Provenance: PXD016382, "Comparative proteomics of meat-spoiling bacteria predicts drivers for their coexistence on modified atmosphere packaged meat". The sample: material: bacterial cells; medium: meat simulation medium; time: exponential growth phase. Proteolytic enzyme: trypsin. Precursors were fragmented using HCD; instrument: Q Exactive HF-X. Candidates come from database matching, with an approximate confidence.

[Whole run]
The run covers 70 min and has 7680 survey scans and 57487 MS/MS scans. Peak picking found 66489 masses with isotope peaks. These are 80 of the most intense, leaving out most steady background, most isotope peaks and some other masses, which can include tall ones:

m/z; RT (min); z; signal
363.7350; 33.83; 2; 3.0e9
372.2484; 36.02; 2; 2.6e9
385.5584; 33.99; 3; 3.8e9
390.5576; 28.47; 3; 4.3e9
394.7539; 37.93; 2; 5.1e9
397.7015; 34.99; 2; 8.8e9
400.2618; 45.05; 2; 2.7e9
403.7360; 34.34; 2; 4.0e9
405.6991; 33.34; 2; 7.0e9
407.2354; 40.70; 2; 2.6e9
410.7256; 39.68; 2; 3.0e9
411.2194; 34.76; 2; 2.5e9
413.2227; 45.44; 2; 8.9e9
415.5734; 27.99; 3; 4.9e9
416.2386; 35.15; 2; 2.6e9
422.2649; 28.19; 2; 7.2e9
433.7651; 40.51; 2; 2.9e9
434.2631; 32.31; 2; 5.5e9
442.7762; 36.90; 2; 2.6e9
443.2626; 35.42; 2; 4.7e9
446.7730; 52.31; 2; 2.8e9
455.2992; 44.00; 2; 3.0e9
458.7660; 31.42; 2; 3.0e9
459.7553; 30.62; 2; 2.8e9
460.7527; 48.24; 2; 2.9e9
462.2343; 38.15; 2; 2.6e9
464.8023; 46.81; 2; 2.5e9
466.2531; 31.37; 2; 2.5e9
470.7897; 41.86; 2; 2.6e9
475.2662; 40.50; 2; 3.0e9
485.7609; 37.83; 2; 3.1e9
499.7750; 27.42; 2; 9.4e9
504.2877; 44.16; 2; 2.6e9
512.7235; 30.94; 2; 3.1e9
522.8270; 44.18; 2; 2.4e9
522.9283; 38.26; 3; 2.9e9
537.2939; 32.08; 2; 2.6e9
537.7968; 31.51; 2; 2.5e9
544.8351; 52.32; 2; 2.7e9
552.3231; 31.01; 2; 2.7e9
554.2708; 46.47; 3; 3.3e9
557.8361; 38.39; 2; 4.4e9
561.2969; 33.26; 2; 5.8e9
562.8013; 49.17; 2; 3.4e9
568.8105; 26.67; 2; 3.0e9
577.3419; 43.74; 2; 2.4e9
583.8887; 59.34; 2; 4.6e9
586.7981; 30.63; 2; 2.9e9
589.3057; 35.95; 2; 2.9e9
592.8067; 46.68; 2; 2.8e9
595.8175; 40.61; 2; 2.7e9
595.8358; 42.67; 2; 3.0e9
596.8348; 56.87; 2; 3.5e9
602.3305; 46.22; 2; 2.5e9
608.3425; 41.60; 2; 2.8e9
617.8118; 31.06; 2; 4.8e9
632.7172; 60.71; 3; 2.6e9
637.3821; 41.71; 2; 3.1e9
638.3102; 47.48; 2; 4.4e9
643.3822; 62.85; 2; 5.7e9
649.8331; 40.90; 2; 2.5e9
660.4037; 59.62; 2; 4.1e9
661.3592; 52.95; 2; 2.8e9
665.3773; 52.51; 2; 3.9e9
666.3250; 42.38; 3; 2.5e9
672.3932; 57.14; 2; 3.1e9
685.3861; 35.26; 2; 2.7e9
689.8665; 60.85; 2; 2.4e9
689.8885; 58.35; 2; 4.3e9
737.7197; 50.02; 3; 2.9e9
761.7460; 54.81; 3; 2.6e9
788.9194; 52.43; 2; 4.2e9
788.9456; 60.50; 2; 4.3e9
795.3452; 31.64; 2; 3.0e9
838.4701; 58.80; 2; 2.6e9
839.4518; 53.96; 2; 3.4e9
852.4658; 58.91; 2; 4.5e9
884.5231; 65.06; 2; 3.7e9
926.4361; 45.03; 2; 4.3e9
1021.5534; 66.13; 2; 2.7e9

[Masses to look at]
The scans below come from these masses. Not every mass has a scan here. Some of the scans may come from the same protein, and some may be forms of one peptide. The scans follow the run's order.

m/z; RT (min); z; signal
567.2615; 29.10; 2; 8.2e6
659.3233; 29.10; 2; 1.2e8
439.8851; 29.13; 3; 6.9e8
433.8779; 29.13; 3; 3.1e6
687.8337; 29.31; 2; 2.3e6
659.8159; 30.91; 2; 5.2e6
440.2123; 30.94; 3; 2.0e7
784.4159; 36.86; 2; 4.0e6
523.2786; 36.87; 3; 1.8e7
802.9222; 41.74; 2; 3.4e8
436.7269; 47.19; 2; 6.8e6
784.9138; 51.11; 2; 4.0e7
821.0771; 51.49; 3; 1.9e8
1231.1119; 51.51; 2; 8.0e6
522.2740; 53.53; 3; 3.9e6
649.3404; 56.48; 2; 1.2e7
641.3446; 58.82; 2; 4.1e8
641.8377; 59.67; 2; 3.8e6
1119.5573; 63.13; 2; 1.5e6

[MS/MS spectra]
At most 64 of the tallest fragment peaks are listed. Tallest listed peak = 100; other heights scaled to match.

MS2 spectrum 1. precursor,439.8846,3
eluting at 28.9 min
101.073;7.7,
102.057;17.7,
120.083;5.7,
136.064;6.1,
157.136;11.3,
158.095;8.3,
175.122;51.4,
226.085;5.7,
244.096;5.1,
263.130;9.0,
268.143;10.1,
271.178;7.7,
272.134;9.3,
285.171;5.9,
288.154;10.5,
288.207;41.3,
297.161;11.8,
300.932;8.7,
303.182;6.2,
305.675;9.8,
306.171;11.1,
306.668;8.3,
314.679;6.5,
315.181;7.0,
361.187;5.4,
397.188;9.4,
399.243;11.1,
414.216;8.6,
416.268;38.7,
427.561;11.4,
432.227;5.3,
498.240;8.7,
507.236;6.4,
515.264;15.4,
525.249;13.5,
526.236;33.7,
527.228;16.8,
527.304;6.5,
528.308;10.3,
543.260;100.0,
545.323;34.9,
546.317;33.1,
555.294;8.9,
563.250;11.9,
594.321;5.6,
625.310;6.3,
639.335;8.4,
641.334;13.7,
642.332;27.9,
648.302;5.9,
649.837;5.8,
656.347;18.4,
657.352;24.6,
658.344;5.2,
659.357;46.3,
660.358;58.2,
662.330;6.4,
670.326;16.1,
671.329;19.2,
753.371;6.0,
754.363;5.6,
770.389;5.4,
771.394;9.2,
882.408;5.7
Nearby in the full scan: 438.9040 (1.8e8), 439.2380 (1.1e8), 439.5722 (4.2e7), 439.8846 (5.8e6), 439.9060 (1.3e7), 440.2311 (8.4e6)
Best candidate: ALNHSFTDEQR
Conf.: 0.99
From: Coproporphyrin III ferrochelatase (hemH, A0A2X0R689)
Fragment ions:
imm(Q) 101.073
imm(E) 102.057
imm(F) 120.083
a2 157.136
y1-NH3 158.095
y1 175.122
a3 271.178
y2-H2O 285.171
y2 303.182
y3-H2O 414.216
y3 432.227
y5 648.302
b7-H2O 753.371
b7-NH3 754.363
b7 771.394
y7 882.408

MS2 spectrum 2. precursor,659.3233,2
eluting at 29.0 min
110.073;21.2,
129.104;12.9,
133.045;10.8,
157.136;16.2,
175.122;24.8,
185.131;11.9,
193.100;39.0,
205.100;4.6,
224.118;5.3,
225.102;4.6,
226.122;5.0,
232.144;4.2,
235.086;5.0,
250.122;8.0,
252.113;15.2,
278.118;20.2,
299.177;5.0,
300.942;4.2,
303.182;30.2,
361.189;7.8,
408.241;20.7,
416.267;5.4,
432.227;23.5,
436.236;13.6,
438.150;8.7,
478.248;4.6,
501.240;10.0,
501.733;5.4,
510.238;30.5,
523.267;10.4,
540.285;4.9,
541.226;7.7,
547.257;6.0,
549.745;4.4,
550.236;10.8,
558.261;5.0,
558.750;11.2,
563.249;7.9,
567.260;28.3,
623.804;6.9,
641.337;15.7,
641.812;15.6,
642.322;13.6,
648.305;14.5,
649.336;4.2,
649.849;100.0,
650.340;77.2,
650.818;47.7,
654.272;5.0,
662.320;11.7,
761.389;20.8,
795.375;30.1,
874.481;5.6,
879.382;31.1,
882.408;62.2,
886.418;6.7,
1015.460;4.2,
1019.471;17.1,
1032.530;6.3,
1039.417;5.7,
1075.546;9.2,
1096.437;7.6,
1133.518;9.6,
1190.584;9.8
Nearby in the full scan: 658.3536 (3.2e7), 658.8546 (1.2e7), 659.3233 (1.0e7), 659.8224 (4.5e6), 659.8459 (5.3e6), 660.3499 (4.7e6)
Same neutral mass as scan 1, in a different charge state and at about the same time. The peaks in common include that scan's y1, y2, y3, y5 and y7.
Best candidate: ALNHSFTDEQR
Conf.: 0.99
From: Coproporphyrin III ferrochelatase (hemH, A0A2X0R689)
Fragment ions:
imm(H) 110.073
a2 157.136
y1 175.122
b2 185.131
b3 299.177
y2 303.182
a4 408.241
y3 432.227
b4 436.236
y8 2+ 510.238
b5 523.267
y4 547.257
y9-H2O 2+ 558.261
y9-NH3 2+ 558.750
y9 2+ 567.260
y10 2+ 623.804
y5 648.305
y6 795.375
y7 882.408
b8 886.418
b9 1015.460
y8 1019.471
y9 1133.518

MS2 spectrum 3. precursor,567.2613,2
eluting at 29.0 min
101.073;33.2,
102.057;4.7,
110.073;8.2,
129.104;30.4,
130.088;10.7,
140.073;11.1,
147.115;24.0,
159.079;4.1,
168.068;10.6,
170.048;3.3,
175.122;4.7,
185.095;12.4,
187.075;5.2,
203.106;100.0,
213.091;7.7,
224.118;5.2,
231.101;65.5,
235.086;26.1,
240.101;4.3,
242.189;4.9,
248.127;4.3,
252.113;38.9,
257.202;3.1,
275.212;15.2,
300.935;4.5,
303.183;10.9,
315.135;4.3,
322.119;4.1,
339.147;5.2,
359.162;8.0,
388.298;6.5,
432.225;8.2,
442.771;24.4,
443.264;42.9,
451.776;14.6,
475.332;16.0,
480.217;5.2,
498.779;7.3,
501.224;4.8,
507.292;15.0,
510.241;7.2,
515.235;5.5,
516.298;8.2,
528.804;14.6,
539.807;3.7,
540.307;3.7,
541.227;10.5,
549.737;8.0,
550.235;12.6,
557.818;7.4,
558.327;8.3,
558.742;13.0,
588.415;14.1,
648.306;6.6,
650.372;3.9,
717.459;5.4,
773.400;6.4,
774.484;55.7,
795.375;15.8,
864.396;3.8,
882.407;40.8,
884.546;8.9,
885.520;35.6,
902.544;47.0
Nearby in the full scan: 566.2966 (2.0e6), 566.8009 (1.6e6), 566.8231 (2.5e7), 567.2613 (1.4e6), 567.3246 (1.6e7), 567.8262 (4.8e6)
Compared with scan 1, this peptide measures about 184.12 Da lighter. The two peak together, so the shorter may have broken off the longer in the ion source. Shared peaks include scan 1's y1, y2, y3, y5 and y7.
Best candidate: NHSFTDEQR
Conf.: 0.99
From: Coproporphyrin III ferrochelatase (hemH, A0A2X0R689)
Fragment ions:
imm(Q) 101.073
imm(E) 102.057
imm(H) 110.073
y1 175.122
a2 224.118
b2-NH3 235.086
b2 252.113
y2 303.183
b3-NH3 322.119
b3 339.147
y3 432.225
y8 2+ 510.241
p-NH3 2+ 558.742
y5 648.306
y6 795.375
y7-H2O 864.396
y7 882.407

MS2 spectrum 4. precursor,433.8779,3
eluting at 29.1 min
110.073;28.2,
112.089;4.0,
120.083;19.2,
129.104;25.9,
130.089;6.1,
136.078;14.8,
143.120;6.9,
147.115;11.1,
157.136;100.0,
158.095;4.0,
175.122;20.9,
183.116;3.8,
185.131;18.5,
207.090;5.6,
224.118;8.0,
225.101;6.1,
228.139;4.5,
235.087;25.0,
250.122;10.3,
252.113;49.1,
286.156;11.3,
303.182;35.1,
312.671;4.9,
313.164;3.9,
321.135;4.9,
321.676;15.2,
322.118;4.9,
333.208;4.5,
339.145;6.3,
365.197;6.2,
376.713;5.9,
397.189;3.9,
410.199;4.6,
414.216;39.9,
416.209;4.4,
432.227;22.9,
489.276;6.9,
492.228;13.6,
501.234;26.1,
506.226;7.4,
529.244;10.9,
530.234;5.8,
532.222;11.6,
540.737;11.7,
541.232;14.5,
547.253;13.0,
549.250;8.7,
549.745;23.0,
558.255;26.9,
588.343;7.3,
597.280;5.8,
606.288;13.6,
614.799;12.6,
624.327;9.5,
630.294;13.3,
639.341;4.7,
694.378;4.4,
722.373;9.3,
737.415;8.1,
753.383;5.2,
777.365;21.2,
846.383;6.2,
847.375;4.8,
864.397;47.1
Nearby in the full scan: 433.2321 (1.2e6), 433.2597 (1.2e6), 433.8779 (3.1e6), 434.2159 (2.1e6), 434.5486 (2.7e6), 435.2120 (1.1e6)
Best candidate: unknown

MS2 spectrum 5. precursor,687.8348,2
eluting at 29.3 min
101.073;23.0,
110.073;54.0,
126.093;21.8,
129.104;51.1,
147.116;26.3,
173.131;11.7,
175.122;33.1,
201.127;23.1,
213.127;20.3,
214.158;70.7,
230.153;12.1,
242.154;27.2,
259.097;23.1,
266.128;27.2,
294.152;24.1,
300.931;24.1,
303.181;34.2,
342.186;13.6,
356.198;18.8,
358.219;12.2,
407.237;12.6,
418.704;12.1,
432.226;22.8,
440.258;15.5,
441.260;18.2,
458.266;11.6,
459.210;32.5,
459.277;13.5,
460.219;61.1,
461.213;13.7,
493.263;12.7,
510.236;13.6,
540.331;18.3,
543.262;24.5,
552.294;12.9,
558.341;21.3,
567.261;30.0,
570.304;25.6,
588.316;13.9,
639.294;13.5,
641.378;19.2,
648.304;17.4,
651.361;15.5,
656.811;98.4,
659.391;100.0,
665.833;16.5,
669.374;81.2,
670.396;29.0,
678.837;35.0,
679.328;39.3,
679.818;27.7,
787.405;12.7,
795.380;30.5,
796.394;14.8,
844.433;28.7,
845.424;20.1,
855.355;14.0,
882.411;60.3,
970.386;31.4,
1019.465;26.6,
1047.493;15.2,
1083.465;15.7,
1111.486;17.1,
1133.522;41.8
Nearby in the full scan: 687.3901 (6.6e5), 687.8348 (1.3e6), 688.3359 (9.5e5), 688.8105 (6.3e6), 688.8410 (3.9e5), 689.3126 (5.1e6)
Relative to scan 2, this peptide measures about 57.02 Da heavier. Shared peaks include that scan's y3, y5, y6, y7, y8, y8 2+, y9 and y9 2+. Moved by the same mass: scan 2's b2 to 242.154, b3 to 356.198, b4 to 493.263.
Best candidate: (+57.02)-ALNHSFTDEQR
Conf.: 0.70
From: Coproporphyrin III ferrochelatase (hemH, A0A2X0R689), if the peptide is right
Fragment ions:
a1 101.073
imm(H) 110.073
y1 175.122
a2 214.158
b2 242.154
y2 303.181
b3 356.198
y3 432.226
b4 493.263
y8 2+ 510.236
y9 2+ 567.261
y5 648.304
p-H2O 2+ 678.837
p-NH3 2+ 679.328
y6 795.380
y7 882.411
y8 1019.465
y9 1133.522

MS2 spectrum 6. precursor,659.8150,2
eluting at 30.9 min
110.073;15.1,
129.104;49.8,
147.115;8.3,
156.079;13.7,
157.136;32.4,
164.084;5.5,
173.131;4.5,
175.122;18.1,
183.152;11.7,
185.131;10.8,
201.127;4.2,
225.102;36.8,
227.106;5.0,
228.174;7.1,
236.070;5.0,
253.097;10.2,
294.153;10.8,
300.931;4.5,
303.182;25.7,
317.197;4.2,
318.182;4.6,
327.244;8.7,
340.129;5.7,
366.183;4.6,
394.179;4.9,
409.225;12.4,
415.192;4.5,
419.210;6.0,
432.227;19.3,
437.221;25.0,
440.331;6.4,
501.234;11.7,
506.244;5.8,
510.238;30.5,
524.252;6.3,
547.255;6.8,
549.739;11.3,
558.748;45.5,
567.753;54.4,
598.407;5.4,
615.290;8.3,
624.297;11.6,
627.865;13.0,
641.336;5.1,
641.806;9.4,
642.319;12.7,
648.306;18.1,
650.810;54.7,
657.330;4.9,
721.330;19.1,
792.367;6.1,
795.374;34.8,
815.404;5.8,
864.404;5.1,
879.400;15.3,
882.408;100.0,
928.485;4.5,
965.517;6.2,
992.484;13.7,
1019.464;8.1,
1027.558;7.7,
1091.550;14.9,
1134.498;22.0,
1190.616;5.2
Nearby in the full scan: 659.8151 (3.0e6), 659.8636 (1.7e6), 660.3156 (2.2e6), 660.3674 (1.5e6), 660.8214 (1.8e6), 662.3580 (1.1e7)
Against scan 2, the neutral mass is about 0.98 Da heavier. Recurring here: scan 2's y2, y3, y4, y5, y6, y7, y8 and y8 2+. Moved by the same mass, divided by the ion's charge: that scan's b4 to 437.221, b5 to 524.252, y9 to 1134.498, y9 2+ to 567.753, y10 2+ to 624.297.
Best candidate: ALN(+0.98)HSFTDEQR
Conf.: 0.99
From: Coproporphyrin III ferrochelatase (hemH, A0A2X0R689)
Fragment ions:
imm(H) 110.073
a2 157.136
y1 175.122
b2 185.131
internal HS 225.102
internal N(+0.98)H 253.097
y2 303.182
internal N(+0.98)HS 340.129
internal LN(+0.98)H 366.183
a4 409.225
b4-H2O 419.210
y3 432.227
b4 437.221
y8-H2O 2+ 501.234
b5-H2O 506.244
y8 2+ 510.238
b5 524.252
y4 547.255
y9-H2O 2+ 558.748
y9 2+ 567.753
y10-H2O 2+ 615.290
y10 2+ 624.297
y5 648.306
p-H2O 2+ 650.810
y6 795.374
y7-H2O 864.404
y7 882.408
y8 1019.464
y9 1134.498

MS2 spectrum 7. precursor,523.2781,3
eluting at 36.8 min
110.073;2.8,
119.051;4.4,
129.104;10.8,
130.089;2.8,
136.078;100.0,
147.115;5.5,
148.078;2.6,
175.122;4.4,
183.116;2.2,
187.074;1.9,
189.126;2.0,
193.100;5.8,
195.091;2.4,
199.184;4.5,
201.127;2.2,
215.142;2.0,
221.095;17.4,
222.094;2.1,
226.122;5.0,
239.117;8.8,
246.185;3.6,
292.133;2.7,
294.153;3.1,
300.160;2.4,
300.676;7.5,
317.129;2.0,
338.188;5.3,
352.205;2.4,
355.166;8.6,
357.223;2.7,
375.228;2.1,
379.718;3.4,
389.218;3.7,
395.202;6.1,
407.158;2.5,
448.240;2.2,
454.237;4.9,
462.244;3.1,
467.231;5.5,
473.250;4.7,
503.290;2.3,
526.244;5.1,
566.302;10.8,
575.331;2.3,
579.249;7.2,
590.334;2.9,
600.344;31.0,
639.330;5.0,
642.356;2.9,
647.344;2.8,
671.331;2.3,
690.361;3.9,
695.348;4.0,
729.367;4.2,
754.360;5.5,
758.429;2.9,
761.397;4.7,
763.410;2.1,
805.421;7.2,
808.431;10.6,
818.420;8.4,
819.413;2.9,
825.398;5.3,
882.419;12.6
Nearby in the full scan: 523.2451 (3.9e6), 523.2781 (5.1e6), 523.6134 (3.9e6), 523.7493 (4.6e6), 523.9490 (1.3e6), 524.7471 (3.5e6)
Best candidate: ILKDGDYYPQEVK
Conf.: 0.99
From: Coproporphyrin III ferrochelatase (hemH, A0A2X0R689)
Fragment ions:
y1-H2O 129.104
y1-NH3 130.089
imm(Y) 136.078
y1 147.115
a2 199.184
internal PQ 226.122
y2 246.185
y5 2+ 300.676
internal PQE 355.166
y3 375.228
internal PQEV 454.237
y4 503.290
y5 600.344
b6 642.356
y11 2+ 671.331
y6 763.410
b7 805.421
Probably mixed in: YGADLMTM(+15.99)K/2 at m/z 523.25, with b2 221.095, b3 292.133, y2 294.153, y3 395.202, y4 526.244, y5 639.330, y6 754.360, y7 825.398, y8 882.419

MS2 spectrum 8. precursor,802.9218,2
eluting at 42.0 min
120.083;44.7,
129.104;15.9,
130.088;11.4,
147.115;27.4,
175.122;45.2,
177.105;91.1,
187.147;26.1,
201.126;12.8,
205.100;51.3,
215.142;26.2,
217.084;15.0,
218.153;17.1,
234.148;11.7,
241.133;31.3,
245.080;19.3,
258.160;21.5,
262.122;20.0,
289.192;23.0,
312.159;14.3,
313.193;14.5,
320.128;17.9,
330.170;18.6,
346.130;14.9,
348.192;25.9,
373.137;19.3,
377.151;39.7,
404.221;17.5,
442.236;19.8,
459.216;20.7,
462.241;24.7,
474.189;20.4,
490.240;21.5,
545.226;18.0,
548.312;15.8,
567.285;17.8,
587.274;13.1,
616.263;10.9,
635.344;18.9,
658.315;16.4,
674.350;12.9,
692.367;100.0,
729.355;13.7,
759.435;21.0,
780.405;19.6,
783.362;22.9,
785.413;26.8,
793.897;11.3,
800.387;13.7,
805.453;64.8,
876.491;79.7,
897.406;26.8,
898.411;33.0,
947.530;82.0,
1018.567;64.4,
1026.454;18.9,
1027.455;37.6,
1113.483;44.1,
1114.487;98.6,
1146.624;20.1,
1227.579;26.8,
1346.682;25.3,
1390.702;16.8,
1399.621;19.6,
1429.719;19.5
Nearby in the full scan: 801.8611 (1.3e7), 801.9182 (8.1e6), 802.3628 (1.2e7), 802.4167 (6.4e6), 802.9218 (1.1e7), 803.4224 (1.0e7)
Best candidate: ITDEQAAALGSSLNSK
Conf.: 0.99
From: Coproporphyrin III ferrochelatase (hemH, A0A2X0R689)
Fragment ions:
y1-H2O 129.104
y1-NH3 130.088
y1 147.115
a2 187.147
internal SL 201.126
b2 215.142
internal TD 217.084
y2 234.148
internal DE 245.080
b3-H2O 312.159
internal AALG 313.193
b3 330.170
internal TDE 346.130
y3 348.192
b4 459.216
internal TDEQ 474.189
y5 548.312
b5 587.274
y6 635.344
b6 658.315
y7-H2O 674.350
y7 692.367
b7 729.355
b8-NH3 783.362
b8 800.387
y8 805.453
y9 876.491
y10 947.530
y11 1018.567
y12 1146.624
y14 1390.702

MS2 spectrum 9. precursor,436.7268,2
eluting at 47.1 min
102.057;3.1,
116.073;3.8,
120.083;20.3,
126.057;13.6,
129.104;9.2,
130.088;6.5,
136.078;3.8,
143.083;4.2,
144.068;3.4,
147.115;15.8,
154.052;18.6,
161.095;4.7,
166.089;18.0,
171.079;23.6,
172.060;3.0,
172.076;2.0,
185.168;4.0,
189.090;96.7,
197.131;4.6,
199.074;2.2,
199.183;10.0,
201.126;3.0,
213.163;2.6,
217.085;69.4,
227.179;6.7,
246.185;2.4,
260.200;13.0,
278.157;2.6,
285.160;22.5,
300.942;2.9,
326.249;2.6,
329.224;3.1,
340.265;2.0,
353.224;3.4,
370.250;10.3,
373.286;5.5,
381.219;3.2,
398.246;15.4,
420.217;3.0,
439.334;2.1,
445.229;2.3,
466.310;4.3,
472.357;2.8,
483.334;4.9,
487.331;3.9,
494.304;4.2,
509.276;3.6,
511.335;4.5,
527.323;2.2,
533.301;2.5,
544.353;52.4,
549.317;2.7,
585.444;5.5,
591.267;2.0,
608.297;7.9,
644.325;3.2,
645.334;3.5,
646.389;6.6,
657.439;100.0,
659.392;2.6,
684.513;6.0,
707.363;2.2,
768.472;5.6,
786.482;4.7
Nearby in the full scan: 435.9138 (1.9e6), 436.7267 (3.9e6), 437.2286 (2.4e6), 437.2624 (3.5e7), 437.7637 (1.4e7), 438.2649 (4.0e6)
Best candidate: unidentified

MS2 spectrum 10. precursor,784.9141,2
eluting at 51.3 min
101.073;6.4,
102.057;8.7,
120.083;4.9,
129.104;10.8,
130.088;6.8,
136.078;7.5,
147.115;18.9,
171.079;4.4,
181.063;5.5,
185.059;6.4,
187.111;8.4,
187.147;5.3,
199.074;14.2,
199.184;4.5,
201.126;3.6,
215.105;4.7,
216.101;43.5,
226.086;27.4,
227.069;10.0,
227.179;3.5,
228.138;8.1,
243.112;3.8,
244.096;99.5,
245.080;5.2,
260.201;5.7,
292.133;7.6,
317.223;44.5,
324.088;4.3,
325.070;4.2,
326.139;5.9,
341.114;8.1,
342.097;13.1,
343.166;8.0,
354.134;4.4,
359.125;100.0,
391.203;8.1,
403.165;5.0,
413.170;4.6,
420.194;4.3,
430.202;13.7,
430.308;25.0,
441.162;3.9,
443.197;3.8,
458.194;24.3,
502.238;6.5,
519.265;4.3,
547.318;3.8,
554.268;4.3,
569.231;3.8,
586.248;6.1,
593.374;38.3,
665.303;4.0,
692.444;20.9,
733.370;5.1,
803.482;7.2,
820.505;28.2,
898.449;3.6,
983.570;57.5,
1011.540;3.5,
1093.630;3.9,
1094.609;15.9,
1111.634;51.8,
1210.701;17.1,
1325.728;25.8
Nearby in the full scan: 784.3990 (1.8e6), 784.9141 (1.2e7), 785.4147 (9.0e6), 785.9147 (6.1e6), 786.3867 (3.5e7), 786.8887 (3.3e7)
Best candidate: NEDVQYQVYIGLK
Conf.: 0.99
From: Coproporphyrin III ferrochelatase (hemH, A0A2X0R689)
Fragment ions:
imm(Q) 101.073
imm(E) 102.057
y1-H2O 129.104
y1-NH3 130.088
imm(Y) 136.078
y1 147.115
internal DV-CO 187.111
internal DV 215.105
a2 216.101
b2-H2O 226.086
b2-NH3 227.069
internal VQ 228.138
b2 244.096
internal ED 245.080
y2 260.201
internal QY 292.133
y3 317.223
b3-H2O 341.114
b3-NH3 342.097
internal DVQ 343.166
b3 359.125
internal VQY 391.203
internal QYQ 420.194
a4 430.202
y4 430.308
b4 458.194
internal VQYQ 519.265
internal YQVY 554.268
b5-NH3 569.231
y5 593.374
y6 692.444
y7-NH3 803.482
y7 820.505
y8 983.570
y9-NH3 1094.609
y9 1111.634
y10 1210.701
y11 1325.728

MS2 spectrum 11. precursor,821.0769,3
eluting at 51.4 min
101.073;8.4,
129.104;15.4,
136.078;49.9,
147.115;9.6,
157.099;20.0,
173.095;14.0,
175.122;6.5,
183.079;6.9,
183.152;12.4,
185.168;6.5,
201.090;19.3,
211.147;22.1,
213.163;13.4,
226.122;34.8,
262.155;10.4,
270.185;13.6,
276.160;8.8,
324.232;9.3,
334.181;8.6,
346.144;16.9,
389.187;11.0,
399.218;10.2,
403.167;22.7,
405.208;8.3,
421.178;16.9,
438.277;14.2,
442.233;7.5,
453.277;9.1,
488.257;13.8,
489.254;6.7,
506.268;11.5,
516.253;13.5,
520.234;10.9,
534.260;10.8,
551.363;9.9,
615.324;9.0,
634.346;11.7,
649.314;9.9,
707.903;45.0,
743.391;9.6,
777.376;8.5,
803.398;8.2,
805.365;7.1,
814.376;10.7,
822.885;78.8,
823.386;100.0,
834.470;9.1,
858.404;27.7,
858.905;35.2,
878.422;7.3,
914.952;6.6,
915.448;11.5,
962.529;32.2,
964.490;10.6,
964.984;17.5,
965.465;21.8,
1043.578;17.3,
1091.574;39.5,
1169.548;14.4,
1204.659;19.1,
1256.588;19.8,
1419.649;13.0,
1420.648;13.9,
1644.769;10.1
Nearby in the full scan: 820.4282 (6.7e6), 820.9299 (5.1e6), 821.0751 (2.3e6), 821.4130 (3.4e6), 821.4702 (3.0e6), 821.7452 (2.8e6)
Best candidate: EAYGIVLAPQYSGFSTQSYHSR
Conf.: 0.99
From: Coproporphyrin III ferrochelatase (hemH, A0A2X0R689)
Fragment ions:
imm(Q) 101.073
imm(Y) 136.078
a2 173.095
y1 175.122
b2-H2O 183.079
b2 201.090
y2 262.155
internal GIV 270.185
internal YGI 334.181
b3-H2O 346.144
y6 2+ 389.187
y3 399.218
b4-H2O 403.167
b4 421.178
a5 506.268
b5-H2O 516.253
b5 534.260
b6-H2O 615.324
y5 649.314
y6 777.376
y14-NH3 2+ 814.376
y14 2+ 822.885
y14 2+ 13C 823.386
y15 2+ 858.404
y15 2+ 13C 858.905
y7 878.422
y16 2+ 914.952
y16 2+ 13C 915.448
y17 2+ 964.490
y17 2+ 13C 964.984
y8 965.465
y10 1169.548
y11 1256.588
y12 1419.649
y12 13C 1420.648
y14 1644.769
Probably mixed in: VGAPLIEGATVTGTVEK/2 at m/z 821.47, with y1 147.115, b2 157.099, y2 276.160, b5 438.277, b6 551.363, y6 634.346, y8 834.470, y10 962.529, y11 1091.574, y12 1204.659

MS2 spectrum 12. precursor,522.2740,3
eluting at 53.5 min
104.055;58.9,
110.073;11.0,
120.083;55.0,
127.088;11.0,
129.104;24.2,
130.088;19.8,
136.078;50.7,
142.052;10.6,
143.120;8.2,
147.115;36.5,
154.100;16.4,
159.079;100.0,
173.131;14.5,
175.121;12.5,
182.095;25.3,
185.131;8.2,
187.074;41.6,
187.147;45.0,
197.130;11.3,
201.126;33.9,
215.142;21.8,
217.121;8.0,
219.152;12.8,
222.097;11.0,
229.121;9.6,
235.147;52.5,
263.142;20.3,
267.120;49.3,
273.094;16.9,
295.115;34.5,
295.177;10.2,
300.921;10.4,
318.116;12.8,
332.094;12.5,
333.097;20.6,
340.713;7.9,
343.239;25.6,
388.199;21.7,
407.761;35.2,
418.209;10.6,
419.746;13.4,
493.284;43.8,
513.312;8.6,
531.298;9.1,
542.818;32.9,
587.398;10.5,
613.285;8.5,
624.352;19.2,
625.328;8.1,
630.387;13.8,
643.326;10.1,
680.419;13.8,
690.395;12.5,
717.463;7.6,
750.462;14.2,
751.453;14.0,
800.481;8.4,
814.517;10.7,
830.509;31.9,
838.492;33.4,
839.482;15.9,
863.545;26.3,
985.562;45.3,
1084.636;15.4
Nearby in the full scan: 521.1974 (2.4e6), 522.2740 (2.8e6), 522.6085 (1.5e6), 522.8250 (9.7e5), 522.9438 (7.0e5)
Best candidate: N(+0.98)AMYVFSAHSLPVK
Conf.: 0.98
From: Coproporphyrin III ferrochelatase (hemH, A0A2X0R689)
Fragment ions:
imm(M) 104.055
imm(H) 110.073
imm(F) 120.083
y1-H2O 129.104
y1-NH3 130.088
imm(Y) 136.078
y1 147.115
a2 159.079
internal SL-CO 173.131
b2 187.074
internal PV 197.130
internal SL 201.126
internal YV-CO 235.147
internal YV 263.142
internal MY-CO 267.120
internal MY 295.115
b3 318.116
y6 2+ 340.713
y3 343.239
y8 2+ 419.746
y9 2+ 493.284
y10 2+ 542.818
y11 2+ 624.352
y6 680.419
y7 751.453
y8 838.492
y9 985.562
y10 1084.636

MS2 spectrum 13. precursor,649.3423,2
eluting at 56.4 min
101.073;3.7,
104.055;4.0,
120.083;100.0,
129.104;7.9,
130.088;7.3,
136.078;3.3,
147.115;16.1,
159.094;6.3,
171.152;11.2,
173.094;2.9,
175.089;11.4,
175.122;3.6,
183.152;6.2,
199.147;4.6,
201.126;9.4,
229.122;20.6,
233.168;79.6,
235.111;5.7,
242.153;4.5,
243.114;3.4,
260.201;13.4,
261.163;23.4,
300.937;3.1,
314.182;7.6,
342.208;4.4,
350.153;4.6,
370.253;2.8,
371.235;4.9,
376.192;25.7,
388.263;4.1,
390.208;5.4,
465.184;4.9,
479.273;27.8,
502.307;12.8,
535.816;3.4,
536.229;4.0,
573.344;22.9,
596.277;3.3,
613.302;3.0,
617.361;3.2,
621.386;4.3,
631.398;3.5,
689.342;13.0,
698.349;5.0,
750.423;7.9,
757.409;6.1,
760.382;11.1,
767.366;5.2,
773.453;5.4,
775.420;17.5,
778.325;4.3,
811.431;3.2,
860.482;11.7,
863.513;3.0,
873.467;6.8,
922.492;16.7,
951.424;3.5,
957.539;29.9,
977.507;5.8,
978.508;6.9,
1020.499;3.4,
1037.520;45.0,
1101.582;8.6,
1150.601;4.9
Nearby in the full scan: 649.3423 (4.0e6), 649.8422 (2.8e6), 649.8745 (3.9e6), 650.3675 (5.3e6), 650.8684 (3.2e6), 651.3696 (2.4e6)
Best candidate: FLDFW(+15.99)ANQIK
Conf.: 0.90
From: Coproporphyrin III ferrochelatase (hemH, A0A2X0R689)
Fragment ions:
imm(Q) 101.073
imm(F) 120.083
y1-H2O 129.104
y1-NH3 130.088
y1 147.115
imm(W) 159.094
internal LD-CO 201.126
internal LD 229.122
a2 233.168
internal QI 242.153
internal NQ 243.114
y2 260.201
b2 261.163
internal FW(+15.99) 350.153
y3-H2O 370.253
y3-NH3 371.235
b3 376.192
y3 388.263
internal DFW(+15.99) 465.184
y4 502.307
y5 573.344
y6 775.420
y7 922.492
y8-NH3 1020.499
y8 1037.520
y9 1150.601

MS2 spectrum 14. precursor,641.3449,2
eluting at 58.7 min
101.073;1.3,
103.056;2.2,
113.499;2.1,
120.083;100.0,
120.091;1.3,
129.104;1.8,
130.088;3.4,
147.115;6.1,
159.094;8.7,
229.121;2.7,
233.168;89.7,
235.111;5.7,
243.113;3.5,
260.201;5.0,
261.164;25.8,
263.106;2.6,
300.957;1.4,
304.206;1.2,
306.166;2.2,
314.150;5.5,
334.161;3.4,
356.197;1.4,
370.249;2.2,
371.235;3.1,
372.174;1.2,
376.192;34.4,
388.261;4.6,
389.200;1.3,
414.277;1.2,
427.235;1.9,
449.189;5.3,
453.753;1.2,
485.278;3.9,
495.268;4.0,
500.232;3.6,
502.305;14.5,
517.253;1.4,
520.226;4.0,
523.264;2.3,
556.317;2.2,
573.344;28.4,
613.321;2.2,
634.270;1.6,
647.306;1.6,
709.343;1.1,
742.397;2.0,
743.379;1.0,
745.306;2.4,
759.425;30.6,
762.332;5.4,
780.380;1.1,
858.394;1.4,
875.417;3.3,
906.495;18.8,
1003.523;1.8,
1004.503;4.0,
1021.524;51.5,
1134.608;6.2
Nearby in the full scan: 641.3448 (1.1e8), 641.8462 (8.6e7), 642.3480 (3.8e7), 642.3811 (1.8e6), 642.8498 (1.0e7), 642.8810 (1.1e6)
Compared with scan 13, the neutral mass is about 15.99 Da lighter. Recurring here: that scan's b2, b3, y1, y2, y3, y4 and y5. Moved by the same mass: scan 13's y6 to 759.425, y7 to 906.495, y8 to 1021.524, y9 to 1134.608.
Best candidate: FLDFWANQIK
Conf.: 0.99
From: Coproporphyrin III ferrochelatase (hemH, A0A2X0R689)
Fragment ions:
imm(Q) 101.073
imm(F) 120.083
y1-H2O 129.104
y1-NH3 130.088
y1 147.115
imm(W) 159.094
internal LD 229.121
a2 233.168
internal DF-CO 235.111
internal NQ 243.113
y2 260.201
b2 261.164
internal DF 263.106
internal FW-CO 306.166
internal ANQ 314.150
internal FW 334.161
internal NQI 356.197
y3-H2O 370.249
y3-NH3 371.235
internal WAN 372.174
b3 376.192
y3 388.261
internal ANQI 427.235
internal DFW 449.189
y7 2+ 453.753
y4-NH3 485.278
a4 495.268
internal WANQ 500.232
y4 502.305
internal DFWA 520.226
b4 523.264
y5-NH3 556.317
y5 573.344
b5 709.343
y6-NH3 742.397
y6 759.425
b6 780.380
y7 906.495
y8-H2O 1003.523
y8-NH3 1004.503
y8 1021.524
y9 1134.608

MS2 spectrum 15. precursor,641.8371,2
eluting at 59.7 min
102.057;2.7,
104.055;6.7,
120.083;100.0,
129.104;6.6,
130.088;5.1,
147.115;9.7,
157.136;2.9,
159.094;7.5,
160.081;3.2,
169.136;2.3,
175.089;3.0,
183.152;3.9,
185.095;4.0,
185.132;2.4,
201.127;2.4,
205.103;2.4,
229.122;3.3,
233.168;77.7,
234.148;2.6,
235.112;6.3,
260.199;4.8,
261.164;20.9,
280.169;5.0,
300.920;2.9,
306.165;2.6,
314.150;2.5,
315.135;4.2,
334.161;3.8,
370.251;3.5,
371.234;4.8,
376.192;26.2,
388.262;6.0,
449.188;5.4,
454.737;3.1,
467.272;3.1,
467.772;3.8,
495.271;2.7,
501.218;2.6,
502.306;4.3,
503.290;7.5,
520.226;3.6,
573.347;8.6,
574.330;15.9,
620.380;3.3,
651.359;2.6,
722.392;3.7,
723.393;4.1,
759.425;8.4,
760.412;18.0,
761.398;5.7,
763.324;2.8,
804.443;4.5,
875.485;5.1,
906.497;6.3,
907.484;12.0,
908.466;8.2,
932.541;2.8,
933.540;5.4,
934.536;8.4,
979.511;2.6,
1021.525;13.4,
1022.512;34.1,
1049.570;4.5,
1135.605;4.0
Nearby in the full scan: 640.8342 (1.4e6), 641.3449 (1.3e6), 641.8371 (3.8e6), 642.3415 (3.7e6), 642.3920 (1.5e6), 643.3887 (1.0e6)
Compared with scan 14, this peptide measures about 0.98 Da heavier. Recurring here: that scan's b2, b3, y1, y2 and y3. Moved by the same mass: that scan's y4 to 503.290, y5 to 574.330, y6 to 760.412, y7 to 907.484, y8 to 1022.512.
Best candidate: FLDFWAN(+0.98)QIK
Conf.: 0.98
From: Coproporphyrin III ferrochelatase (hemH, A0A2X0R689)
Fragment ions:
imm(F) 120.083
y1-H2O 129.104
y1-NH3 130.088
y1 147.115
imm(W) 159.094
internal LD-CO 201.127
internal LD 229.122
a2 233.168
y2 260.199
b2 261.164
internal FW-CO 306.165
internal AN(+0.98)Q 315.135
internal FW 334.161
y3-H2O 370.251
y3-NH3 371.234
b3 376.192
y3 388.262
internal DFW 449.188
internal WAN(+0.98)Q 501.218
y4 503.290
internal DFWA 520.226
y5 574.330
y6 760.412
y7 907.484
y8 1022.512
y9 1135.605

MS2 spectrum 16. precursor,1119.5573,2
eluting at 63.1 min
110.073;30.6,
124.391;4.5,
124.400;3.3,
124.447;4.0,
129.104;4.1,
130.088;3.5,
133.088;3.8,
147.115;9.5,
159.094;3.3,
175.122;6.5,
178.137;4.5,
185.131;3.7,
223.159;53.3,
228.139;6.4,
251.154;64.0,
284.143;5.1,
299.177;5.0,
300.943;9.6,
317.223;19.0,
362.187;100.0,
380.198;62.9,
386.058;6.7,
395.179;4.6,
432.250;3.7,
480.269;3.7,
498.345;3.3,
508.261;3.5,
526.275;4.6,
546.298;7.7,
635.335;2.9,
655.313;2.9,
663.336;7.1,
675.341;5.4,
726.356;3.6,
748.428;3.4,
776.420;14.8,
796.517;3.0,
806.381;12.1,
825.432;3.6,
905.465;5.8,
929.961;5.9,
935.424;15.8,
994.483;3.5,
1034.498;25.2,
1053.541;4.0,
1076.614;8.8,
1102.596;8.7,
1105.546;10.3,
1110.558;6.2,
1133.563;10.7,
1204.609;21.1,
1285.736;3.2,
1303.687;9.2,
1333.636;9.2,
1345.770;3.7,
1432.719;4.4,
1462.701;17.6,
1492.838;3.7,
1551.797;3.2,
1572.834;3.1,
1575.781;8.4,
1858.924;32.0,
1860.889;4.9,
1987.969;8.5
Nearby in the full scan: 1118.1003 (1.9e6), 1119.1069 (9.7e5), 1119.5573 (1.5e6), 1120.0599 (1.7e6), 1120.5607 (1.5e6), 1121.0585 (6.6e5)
Best candidate: HIEPWIEEAVVEMENDGIK
Conf.: 0.99
From: Coproporphyrin III ferrochelatase (hemH, A0A2X0R689)
Fragment ions:
imm(H) 110.073
y1-H2O 129.104
y1-NH3 130.088
y1 147.115
imm(W) 159.094
a2 223.159
b2 251.154
internal PW 284.143
y3 317.223
b3-H2O 362.187
b3 380.198
y4 432.250
internal IEPW 526.275
y5 546.298
a5 635.335
b5 663.336
y6 675.341
internal PWIEEA 726.356
a6 748.428
b6 776.420
y7 806.381
b7 905.465
y16 2+ 929.961
y8 935.424
y17 2+ 994.483
b8 1034.498
b9 1105.546
p-H2O 2+ 1110.558
y10 1133.563
b10 1204.609
b11 1303.687
y12 1333.636
b12 1432.719
y13 1462.701
y14 1575.781
y16 1858.924
y17 1987.969

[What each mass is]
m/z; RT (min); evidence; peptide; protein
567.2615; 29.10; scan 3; NHSFTDEQR; hemH
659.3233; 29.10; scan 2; ALNHSFTDEQR; hemH
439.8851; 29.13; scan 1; ALNHSFTDEQR; hemH
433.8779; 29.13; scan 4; not assigned; -
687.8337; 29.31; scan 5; (+57.02)-ALNHSFTDEQR (uncertain); hemH, if the peptide is right
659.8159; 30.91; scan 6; ALN(+0.98)HSFTDEQR; hemH
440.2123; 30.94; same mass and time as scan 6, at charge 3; ALN(+0.98)HSFTDEQR; hemH
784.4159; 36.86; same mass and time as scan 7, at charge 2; ILKDGDYYPQEVK; hemH
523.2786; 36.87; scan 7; ILKDGDYYPQEVK; hemH
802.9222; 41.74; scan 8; ITDEQAAALGSSLNSK; hemH
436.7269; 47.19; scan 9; not assigned; -
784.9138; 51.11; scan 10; NEDVQYQVYIGLK; hemH
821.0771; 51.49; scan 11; EAYGIVLAPQYSGFSTQSYHSR; hemH
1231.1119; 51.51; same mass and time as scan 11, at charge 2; EAYGIVLAPQYSGFSTQSYHSR; hemH
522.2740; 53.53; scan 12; N(+0.98)AMYVFSAHSLPVK; hemH
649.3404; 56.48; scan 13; FLDFW(+15.99)ANQIK; hemH
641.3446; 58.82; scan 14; FLDFWANQIK; hemH
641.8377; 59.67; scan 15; FLDFWAN(+0.98)QIK; hemH
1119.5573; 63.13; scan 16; HIEPWIEEAVVEMENDGIK; hemH

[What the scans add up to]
- Scans 1, 2, 3, 6, 7, 8, 10, 11, 12, 13, 14, 15 and 16: 9 peptides of Coproporphyrin III ferrochelatase (hemH, A0A2X0R689). These scans cover residues 57-126, 152-172 and 174-200 of its 310 residues. Scan 5 may belong here too.